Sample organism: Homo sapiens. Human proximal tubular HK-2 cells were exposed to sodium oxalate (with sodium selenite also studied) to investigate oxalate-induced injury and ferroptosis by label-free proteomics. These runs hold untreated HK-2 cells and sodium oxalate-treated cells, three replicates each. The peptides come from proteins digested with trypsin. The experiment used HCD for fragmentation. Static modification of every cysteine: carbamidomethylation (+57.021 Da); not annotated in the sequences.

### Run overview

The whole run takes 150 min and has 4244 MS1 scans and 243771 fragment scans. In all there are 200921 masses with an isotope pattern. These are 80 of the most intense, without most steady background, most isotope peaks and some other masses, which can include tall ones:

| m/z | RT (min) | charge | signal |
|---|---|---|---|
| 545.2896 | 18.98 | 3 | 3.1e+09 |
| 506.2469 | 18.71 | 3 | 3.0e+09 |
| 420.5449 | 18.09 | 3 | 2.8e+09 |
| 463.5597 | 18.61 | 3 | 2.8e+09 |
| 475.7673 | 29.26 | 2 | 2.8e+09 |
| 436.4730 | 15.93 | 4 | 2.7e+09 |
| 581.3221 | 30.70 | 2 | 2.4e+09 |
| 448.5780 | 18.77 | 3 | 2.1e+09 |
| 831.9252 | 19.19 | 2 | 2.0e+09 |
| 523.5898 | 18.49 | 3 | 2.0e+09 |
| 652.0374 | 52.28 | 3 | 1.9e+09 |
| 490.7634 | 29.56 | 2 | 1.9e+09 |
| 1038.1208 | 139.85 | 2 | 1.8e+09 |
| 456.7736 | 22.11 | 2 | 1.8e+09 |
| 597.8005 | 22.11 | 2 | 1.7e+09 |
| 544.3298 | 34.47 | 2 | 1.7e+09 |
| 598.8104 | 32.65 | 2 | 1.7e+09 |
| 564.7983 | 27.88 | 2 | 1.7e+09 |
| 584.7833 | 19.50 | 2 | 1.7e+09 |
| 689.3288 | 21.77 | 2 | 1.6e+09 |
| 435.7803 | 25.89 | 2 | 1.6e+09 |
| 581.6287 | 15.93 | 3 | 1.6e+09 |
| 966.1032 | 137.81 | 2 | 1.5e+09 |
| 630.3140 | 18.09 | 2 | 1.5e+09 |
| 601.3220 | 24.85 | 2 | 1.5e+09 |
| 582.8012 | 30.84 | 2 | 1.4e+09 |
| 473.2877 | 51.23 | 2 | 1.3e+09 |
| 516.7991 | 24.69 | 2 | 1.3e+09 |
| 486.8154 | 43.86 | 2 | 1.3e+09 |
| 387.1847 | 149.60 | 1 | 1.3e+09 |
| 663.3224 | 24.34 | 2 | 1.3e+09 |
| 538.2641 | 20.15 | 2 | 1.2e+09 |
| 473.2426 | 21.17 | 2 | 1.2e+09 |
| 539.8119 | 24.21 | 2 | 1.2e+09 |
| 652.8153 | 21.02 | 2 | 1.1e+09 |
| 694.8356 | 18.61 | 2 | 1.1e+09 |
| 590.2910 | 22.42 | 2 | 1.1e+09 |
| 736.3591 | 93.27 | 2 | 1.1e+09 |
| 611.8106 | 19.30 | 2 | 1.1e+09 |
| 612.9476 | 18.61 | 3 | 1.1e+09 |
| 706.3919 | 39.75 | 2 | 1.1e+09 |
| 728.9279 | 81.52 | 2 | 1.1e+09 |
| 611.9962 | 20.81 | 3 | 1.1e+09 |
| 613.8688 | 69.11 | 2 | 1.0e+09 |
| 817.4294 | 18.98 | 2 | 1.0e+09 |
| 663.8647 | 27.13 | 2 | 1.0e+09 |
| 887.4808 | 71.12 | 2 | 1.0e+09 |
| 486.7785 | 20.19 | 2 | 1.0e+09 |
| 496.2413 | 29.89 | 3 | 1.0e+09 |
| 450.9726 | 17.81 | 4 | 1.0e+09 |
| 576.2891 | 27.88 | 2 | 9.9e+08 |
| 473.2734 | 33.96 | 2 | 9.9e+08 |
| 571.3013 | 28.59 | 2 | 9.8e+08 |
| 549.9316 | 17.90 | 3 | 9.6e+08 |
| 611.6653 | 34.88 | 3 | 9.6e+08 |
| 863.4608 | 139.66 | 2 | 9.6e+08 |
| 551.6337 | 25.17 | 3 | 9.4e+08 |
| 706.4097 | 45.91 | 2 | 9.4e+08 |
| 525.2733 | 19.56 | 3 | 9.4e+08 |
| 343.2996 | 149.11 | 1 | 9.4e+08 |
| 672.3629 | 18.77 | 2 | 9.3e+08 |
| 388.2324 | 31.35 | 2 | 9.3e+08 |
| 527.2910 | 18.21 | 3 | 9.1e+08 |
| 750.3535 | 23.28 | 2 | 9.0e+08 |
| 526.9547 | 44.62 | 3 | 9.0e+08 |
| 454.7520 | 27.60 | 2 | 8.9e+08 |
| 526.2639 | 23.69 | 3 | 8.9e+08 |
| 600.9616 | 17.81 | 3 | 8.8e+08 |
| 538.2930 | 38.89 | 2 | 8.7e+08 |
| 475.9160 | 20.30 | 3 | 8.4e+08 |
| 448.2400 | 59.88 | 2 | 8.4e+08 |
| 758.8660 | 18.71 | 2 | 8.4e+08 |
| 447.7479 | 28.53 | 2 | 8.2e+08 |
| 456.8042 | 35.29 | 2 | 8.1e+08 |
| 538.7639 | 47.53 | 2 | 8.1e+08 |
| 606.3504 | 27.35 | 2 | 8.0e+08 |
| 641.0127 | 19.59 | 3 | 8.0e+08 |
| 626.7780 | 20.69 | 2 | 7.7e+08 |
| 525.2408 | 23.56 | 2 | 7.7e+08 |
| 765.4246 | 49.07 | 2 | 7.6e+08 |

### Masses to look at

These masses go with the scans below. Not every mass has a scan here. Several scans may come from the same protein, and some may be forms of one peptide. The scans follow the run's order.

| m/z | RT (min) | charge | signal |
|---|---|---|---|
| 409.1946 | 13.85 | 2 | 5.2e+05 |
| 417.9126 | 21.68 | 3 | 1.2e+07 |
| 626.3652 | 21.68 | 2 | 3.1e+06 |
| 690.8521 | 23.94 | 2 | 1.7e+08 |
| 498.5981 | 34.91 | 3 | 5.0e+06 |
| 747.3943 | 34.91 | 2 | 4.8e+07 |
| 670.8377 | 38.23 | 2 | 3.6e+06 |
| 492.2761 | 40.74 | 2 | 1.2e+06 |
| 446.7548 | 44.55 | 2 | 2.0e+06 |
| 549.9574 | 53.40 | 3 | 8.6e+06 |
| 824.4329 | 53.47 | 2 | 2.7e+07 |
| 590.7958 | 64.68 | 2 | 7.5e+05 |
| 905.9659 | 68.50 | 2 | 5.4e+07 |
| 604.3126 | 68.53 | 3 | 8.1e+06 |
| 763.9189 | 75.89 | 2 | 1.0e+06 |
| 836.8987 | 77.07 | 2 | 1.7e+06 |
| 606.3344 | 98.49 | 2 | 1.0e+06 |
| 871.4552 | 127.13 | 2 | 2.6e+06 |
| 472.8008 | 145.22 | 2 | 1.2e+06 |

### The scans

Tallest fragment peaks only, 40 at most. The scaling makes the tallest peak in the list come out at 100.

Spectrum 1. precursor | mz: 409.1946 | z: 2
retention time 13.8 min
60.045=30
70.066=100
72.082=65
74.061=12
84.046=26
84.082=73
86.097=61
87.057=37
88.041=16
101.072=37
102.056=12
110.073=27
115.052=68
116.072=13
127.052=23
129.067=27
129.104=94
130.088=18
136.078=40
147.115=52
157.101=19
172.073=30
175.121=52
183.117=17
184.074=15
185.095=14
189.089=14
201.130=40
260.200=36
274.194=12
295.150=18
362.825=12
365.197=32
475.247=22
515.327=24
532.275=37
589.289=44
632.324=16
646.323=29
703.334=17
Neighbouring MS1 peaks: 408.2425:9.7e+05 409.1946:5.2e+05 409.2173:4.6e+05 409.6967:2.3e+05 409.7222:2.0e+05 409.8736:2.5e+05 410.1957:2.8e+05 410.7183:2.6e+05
Candidate: GGGGGGGGWR (near certain, 99%)
Protein: Transformer-2 protein homolog beta (TRA2B, P62995)
Ions assigned: b2 = 115.052, y1 = 175.121, y6 = 589.289, a2 = 87.057, y5 = 532.275, b3 = 172.073, y4 = 475.247, y6²⁺ = 295.150, y8 = 703.334

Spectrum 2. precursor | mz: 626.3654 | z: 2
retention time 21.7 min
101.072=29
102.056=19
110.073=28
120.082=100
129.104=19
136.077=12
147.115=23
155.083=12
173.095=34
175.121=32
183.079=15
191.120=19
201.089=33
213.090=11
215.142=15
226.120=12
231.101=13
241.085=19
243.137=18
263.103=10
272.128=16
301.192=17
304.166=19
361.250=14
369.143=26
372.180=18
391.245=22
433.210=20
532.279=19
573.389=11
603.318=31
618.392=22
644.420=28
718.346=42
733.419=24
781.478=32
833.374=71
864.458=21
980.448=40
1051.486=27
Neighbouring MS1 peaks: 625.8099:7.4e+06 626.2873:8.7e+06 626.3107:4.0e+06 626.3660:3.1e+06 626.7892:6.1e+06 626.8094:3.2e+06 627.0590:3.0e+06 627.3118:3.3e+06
Candidate: IEEVHAVVTVR (near certain, 99%)
Protein: AP-2 complex subunit sigma (AP2S1, P53680)
Ions assigned: y7 = 781.478, y1 = 175.121, y6 = 644.420, H immonium = 110.073, y7²⁺ = 391.245, E immonium = 102.056, b3 = 372.180, b2 = 243.137, a2 = 215.142

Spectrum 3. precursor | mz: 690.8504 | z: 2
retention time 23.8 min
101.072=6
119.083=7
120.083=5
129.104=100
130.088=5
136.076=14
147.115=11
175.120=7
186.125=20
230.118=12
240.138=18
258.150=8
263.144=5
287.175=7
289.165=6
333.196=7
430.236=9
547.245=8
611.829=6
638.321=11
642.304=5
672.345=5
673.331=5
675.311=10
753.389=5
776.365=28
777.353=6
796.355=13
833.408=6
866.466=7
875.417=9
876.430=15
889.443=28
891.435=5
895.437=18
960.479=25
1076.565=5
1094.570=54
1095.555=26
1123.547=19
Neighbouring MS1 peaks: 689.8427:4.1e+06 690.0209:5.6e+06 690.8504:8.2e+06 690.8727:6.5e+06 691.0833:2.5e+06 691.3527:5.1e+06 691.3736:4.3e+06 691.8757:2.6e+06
Candidate: ADVSIVYDQQSR (likely, 75%)
Protein: Transformer-2 protein homolog beta (TRA2B, P62995), if the peptide is right
Ions assigned: y9 = 1095.555, y7 = 895.437, Y immonium = 136.076, y6 = 796.355, y1 = 175.120, Q immonium = 101.072

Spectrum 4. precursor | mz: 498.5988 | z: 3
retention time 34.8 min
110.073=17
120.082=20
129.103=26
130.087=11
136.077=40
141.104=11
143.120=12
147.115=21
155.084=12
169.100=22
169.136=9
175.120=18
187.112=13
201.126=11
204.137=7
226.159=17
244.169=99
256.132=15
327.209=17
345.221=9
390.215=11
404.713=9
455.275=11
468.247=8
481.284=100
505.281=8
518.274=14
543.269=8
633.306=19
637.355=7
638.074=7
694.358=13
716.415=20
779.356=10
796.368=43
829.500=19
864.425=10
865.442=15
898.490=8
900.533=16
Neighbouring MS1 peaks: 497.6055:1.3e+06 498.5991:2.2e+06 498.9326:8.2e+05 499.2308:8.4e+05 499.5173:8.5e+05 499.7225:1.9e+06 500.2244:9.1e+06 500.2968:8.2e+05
Candidate: IADVSIVYDQQSR (very likely, 90%)
Protein: Transformer-2 protein homolog beta (TRA2B, P62995)
Ions assigned: y6 = 796.368, Y immonium = 136.077, y5 = 633.306, y1 = 175.120, y4 = 518.274, y3 = 390.215, b5-H2O = 468.247

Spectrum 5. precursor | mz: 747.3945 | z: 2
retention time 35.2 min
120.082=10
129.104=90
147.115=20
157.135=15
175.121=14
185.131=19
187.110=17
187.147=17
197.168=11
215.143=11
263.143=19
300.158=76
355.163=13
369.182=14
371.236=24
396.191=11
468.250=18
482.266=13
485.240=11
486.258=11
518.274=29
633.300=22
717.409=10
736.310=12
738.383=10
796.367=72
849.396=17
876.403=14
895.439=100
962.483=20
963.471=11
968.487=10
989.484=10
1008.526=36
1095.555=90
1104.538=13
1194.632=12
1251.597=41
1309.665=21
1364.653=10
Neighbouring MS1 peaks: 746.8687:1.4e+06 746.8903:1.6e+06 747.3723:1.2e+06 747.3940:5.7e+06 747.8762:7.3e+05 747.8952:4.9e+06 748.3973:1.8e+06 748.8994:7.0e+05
Same neutral mass as scan 4, in a different charge state and at about the same time. Shared peaks include scan 4's y1, y4, y5 and y6.
Candidate: IADVSIVYDQQSR (near certain, 99%)
Protein: Transformer-2 protein homolog beta (TRA2B, P62995)
Ions assigned: y7 = 895.439, y9 = 1095.555, b3 = 300.158, y6 = 796.367, y8 = 1008.526, y4 = 518.274, y5 = 633.300, y11 = 1309.665, b2 = 185.131, int VY = 263.143, b5-H2O = 468.250, int VS = 187.110, a2 = 157.135, y1 = 175.121, y10 = 1194.632, b5 = 486.258, prec-H2O²⁺ = 738.383

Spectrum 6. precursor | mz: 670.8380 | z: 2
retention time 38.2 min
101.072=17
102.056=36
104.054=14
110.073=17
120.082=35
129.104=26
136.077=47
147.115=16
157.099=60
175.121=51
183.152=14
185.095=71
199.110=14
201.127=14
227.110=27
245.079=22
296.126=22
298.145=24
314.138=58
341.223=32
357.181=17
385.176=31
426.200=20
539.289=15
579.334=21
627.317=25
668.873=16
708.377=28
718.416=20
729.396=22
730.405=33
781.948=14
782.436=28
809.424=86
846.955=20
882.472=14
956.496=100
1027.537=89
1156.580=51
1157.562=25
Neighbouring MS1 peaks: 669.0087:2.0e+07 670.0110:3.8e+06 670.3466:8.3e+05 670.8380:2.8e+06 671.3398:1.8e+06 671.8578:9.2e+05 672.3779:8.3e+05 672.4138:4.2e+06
Candidate: SPEAFTEQLYR (near certain, 99%)
Protein: Alpha-1,3/1,6-mannosyltransferase ALG2 (ALG2, Q9H553)
Ions assigned: y7 = 956.496, y8 = 1027.537, y6 = 809.424, b2 = 185.095, a2 = 157.099, b3 = 314.138, y9 = 1156.580, y1 = 175.121, Y immonium = 136.077, E immonium = 102.056, F immonium = 120.082, b4 = 385.176, y5 = 708.377, y10²⁺ = 627.317, int PEA = 298.145, b3-H2O = 296.126, y4 = 579.334, Q immonium = 101.072, a4 = 357.181

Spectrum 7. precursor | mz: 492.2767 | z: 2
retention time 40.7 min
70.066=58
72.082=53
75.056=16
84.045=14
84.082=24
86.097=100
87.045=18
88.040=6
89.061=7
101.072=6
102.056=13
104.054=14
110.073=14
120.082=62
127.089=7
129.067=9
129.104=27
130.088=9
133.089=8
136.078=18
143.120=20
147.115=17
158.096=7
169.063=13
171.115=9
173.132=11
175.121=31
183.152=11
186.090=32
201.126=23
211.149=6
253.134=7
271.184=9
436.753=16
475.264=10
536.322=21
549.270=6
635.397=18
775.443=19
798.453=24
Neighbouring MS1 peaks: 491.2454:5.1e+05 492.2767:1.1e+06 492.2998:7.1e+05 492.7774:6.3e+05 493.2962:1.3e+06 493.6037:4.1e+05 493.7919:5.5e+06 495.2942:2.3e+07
Candidate: GQYVTFLR (near certain, 99%)
Protein: Alpha-1,3/1,6-mannosyltransferase ALG2 (ALG2, Q9H553)
Ions assigned: L/I immonium = 86.097, F immonium = 120.082, V immonium = 72.082, b2 = 186.090, y1 = 175.121, y6 = 798.453, int VT = 201.126, y4 = 536.322, Y immonium = 136.078, y5 = 635.397, Q-NH3 immonium = 84.045, b2-NH3 = 169.063, int VT-CO = 173.132, y2-NH3 = 271.184, a2 = 158.096, b5 = 549.270, Q immonium = 101.072

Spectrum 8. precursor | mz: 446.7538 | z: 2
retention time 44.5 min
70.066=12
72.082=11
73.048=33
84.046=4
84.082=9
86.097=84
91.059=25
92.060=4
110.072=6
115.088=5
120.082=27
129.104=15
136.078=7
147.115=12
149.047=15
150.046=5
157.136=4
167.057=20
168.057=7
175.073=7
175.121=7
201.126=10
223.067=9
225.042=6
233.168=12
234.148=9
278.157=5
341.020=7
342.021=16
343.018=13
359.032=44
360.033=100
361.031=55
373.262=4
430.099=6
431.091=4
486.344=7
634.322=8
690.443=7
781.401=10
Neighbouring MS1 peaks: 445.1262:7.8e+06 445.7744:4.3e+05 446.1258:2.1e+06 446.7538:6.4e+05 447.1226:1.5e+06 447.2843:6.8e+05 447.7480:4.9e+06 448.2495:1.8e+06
Candidate: DSGFLVVR (toss-up, 50%)
Protein: Protein phosphatase PTC7 homolog (PPTC7, Q8NI37), if the peptide is right
Ions assigned: L/I immonium = 86.097, F immonium = 120.082, V immonium = 72.082, y4 = 486.344, y1 = 175.121, y6 = 690.443, a2 = 175.073, y3 = 373.262

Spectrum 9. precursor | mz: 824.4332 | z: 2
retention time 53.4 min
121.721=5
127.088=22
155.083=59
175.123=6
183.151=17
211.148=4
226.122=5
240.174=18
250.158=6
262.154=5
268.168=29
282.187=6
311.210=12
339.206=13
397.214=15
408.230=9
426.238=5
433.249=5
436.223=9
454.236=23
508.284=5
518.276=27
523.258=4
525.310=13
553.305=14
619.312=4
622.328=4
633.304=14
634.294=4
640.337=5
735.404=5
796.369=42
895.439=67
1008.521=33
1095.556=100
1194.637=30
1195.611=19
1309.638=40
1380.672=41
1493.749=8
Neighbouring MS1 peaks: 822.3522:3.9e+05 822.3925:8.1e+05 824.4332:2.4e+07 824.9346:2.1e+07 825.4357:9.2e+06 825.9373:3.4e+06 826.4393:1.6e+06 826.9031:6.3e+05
Compared with scan 4, this peptide measures about 154.08 Da heavier. The peaks in common include that scan's y1, y4, y5 and y6.
Candidate: GPIADVSIVYDQQSR (near certain, 99%)
Protein: Transformer-2 protein homolog beta (TRA2B, P62995)
Ions assigned: y9 = 1095.556, y7 = 895.439, b2 = 155.083, y6 = 796.369, y11 = 1309.638, y8 = 1008.521, y10 = 1194.637, b3 = 268.168, y4 = 518.276, b5 = 454.236, a2 = 127.088, a3 = 240.174, int PI-CO = 183.151, int PIAD = 397.214, b6 = 553.305, y5 = 633.304, b4 = 339.206, a6 = 525.310, a4 = 311.210, b5-H2O = 436.223, b3-H2O = 250.158, int PIA = 282.187, y1 = 175.123, b7 = 640.337, b8-H2O = 735.404, y2 = 262.154, a5 = 426.238, int PI = 211.148, b7-H2O = 622.328

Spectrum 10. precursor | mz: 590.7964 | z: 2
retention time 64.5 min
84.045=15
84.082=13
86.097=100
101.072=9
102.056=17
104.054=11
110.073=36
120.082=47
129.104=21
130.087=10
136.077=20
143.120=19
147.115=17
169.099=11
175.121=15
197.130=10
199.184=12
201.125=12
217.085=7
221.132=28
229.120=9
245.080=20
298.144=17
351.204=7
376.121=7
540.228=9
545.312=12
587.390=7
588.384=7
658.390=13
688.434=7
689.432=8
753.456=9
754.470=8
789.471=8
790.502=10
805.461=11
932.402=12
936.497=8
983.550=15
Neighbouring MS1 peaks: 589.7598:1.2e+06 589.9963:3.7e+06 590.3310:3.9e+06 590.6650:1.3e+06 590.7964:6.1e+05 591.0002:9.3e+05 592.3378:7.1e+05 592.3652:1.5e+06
Candidate: DEMFLAGEIR (near certain, 99%)
Protein: AP-2 complex subunit sigma (AP2S1, P53680)
Ions assigned: L/I immonium = 86.097, F immonium = 120.082, b2 = 245.080, E immonium = 102.056, E-H2O immonium = 84.045, y1 = 175.121, y6 = 658.390, y5 = 545.312, y7 = 805.461, M immonium = 104.054, y8 = 936.497, a2 = 217.085, b3 = 376.121

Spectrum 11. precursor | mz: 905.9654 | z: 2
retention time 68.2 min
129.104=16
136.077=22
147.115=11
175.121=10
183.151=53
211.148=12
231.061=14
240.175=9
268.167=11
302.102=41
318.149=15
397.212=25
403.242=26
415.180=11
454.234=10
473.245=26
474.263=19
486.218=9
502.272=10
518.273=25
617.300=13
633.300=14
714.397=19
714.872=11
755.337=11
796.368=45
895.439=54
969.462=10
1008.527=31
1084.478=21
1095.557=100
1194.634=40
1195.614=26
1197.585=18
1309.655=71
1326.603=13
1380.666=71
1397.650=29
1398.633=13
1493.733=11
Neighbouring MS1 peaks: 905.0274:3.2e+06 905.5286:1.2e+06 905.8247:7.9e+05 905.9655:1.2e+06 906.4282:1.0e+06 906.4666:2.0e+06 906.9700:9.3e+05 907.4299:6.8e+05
Compared with scan 9, the neutral mass is about 163.06 Da heavier. Shared peaks include scan 9's y4, y5, y6, y7, y8, y9, y10 and y11. Moved by the same mass: scan 9's b2 to 318.149 (b3 here), b4 to 502.272 (b5 here), b5 to 617.300 (b6 here).
Candidate: YGPIADVSIVYDQQSR (near certain, 99%)
Protein: Transformer-2 protein homolog beta (TRA2B, P62995)
Ions assigned: y9 = 1095.557, y11 = 1309.655, y7 = 895.439, int PI-CO = 183.151, y6 = 796.368, y10 = 1194.634, y8 = 1008.527, int PIAD = 397.212, y4 = 518.273, Y immonium = 136.077, b3 = 318.149, y5 = 633.300, b6 = 617.300, int PI = 211.148, int GPI = 268.167, b5 = 502.272, y1 = 175.121

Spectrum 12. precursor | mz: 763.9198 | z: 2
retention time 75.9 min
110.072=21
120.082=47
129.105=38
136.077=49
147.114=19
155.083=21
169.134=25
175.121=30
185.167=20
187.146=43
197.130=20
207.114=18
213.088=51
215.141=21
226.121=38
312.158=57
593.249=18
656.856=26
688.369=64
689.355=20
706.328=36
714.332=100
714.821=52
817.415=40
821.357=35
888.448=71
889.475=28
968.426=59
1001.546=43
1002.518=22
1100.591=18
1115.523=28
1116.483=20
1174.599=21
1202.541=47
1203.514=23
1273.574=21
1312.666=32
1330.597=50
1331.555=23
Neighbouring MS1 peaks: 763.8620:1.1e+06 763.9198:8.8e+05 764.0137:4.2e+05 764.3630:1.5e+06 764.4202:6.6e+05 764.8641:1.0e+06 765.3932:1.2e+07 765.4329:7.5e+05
Candidate: TLPDVLAEPLSSER (near certain, 99%)
Protein: Cobalamin trafficking protein CblD (MMADHC, Q9H3L0)
Ions assigned: y8 = 888.448, y6 = 688.369, int PDV = 312.158, y9 = 1001.546, a2 = 187.146, y7 = 817.415, y12 = 1312.666, y1 = 175.121, y12²⁺ = 656.856, b2 = 215.141, b2-H2O = 197.130, y10 = 1100.591

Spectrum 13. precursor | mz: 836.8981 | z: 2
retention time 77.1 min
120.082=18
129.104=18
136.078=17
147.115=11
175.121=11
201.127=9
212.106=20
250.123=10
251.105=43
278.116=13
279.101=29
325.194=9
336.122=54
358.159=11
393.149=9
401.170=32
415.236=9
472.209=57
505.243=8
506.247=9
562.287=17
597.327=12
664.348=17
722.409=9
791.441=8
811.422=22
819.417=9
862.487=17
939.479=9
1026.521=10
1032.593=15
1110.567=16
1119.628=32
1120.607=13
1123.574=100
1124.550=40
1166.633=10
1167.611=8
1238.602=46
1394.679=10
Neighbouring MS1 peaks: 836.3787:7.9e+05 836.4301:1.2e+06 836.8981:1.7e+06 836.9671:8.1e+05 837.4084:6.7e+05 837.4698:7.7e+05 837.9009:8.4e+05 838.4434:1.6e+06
Candidate: DYGVDPSQFSGTLMR (near certain, 99%)
Protein: Protein phosphatase PTC7 homolog (PPTC7, Q8NI37)
Ions assigned: y10 = 1123.574, b3 = 336.122, y11 = 1238.602, a2 = 251.105, b2 = 279.101, y7 = 811.422, F immonium = 120.082, y10²⁺ = 562.287, Y immonium = 136.078, y6 = 664.348, y1 = 175.121, y9 = 1026.521, y13 = 1394.679, y8 = 939.479, y9-NH3²⁺ = 505.243

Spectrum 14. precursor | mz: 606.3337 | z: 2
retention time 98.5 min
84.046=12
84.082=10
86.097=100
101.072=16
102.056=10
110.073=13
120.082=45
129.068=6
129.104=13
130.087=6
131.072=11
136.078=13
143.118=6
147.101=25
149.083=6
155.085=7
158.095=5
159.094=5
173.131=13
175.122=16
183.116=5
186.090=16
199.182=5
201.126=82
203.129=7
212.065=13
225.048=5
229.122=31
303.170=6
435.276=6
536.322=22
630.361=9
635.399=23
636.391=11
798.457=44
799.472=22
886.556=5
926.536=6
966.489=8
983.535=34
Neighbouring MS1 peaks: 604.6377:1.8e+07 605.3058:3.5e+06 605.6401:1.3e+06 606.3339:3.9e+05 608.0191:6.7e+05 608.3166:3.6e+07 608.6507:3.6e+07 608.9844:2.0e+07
Against scan 7, this peptide measures about 228.11 Da heavier. Recurring here: scan 7's y1, y4, y5 and y6.
Candidate: DLGQYVTFLR (near certain, 99%)
Protein: Alpha-1,3/1,6-mannosyltransferase ALG2 (ALG2, Q9H553)
Ions assigned: L/I immonium = 86.097, a2 = 201.126, F immonium = 120.082, y6 = 798.457, y8 = 983.535, b2 = 229.122, y5 = 635.399, y4 = 536.322, y1 = 175.122, int GQ = 186.090, Q immonium = 101.072, Y immonium = 136.078, Q-NH3 immonium = 84.046, y8-NH3 = 966.489, y3 = 435.276, y7 = 926.536, y1-NH3 = 158.095

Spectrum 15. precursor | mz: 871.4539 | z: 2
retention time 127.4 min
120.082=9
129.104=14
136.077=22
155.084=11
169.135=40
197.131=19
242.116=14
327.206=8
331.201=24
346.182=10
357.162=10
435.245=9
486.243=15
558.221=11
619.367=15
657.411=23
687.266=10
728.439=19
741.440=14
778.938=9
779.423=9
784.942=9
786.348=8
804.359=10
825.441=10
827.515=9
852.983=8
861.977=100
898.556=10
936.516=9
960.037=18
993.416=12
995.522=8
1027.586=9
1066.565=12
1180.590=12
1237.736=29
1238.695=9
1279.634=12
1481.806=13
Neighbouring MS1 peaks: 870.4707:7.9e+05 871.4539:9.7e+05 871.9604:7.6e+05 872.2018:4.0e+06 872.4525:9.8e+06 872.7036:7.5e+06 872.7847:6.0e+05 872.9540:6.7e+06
Candidate: VYTVVDEMFLAGEIR (toss-up, 60%)
Protein: AP-2 complex subunit sigma (AP2S1, P53680), if the peptide is right
Ions assigned: Y immonium = 136.077, y11 = 1279.634, y10 = 1180.590, b3-H2O = 346.182, y8 = 936.516, F immonium = 120.082

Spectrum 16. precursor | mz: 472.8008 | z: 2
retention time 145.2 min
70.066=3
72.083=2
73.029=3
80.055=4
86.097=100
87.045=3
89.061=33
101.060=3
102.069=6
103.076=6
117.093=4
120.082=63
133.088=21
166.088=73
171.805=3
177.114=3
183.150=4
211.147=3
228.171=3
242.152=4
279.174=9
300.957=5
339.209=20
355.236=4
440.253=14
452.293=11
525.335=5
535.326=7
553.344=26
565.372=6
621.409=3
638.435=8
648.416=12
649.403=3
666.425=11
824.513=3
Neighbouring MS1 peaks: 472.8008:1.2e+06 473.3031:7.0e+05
Candidate: QLPTLILF (near certain, 99%)
Protein: Thioredoxin-related transmembrane protein 2 (TMX2, Q9Y320)
Ions assigned: L/I immonium = 86.097, y1 = 166.088, F immonium = 120.082, b5 = 553.344, b3 = 339.209, b4 = 440.253, b6-H2O = 648.416, b6 = 666.425, y2 = 279.174, b5-H2O = 535.326, b2 = 242.152, int LP-CO = 183.150, b6-NH3 = 649.403, P immonium = 70.066, int LP = 211.147

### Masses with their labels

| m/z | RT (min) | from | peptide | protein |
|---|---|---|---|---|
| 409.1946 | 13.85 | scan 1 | GGGGGGGGWR | TRA2B |
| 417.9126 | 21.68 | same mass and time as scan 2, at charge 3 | IEEVHAVVTVR | AP2S1 |
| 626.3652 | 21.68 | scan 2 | IEEVHAVVTVR | AP2S1 |
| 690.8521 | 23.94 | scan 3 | ADVSIVYDQQSR (uncertain) | TRA2B, if the peptide is right |
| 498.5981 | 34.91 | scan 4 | IADVSIVYDQQSR | TRA2B |
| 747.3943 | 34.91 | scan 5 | IADVSIVYDQQSR | TRA2B |
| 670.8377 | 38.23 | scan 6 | SPEAFTEQLYR | ALG2 |
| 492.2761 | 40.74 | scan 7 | GQYVTFLR | ALG2 |
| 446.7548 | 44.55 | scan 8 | DSGFLVVR (uncertain) | PPTC7, if the peptide is right |
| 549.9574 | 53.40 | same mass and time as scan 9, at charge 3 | GPIADVSIVYDQQSR | TRA2B |
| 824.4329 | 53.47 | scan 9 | GPIADVSIVYDQQSR | TRA2B |
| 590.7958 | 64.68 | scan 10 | DEMFLAGEIR | AP2S1 |
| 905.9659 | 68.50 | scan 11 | YGPIADVSIVYDQQSR | TRA2B |
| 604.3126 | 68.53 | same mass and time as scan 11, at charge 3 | YGPIADVSIVYDQQSR | TRA2B |
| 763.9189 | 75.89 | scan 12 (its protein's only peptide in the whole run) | TLPDVLAEPLSSER | MMADHC (rests on one peptide) |
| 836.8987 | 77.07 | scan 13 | DYGVDPSQFSGTLMR | PPTC7 |
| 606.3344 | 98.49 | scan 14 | DLGQYVTFLR | ALG2 |
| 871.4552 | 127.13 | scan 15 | VYTVVDEMFLAGEIR (uncertain) | AP2S1, if the peptide is right |
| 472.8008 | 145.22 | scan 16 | QLPTLILF | TMX2 |

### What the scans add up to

- Scans 1, 4, 5, 9 and 11: 4 peptides of Transformer-2 protein homolog beta (TRA2B, P62995). These scans cover residues 141-156 and 242-251 of its 288 residues. Scan 3 may belong here too.
- Scans 2 and 10: 2 peptides of AP-2 complex subunit sigma (AP2S1, P53680). These scans cover residues 32-42 and 115-124 of its 142 residues. Scan 15 may belong here too.
- Scans 6, 7 and 14: 3 peptides of Alpha-1,3/1,6-mannosyltransferase ALG2 (ALG2, Q9H553). These scans cover residues 292-301 and 399-409 of its 416 residues.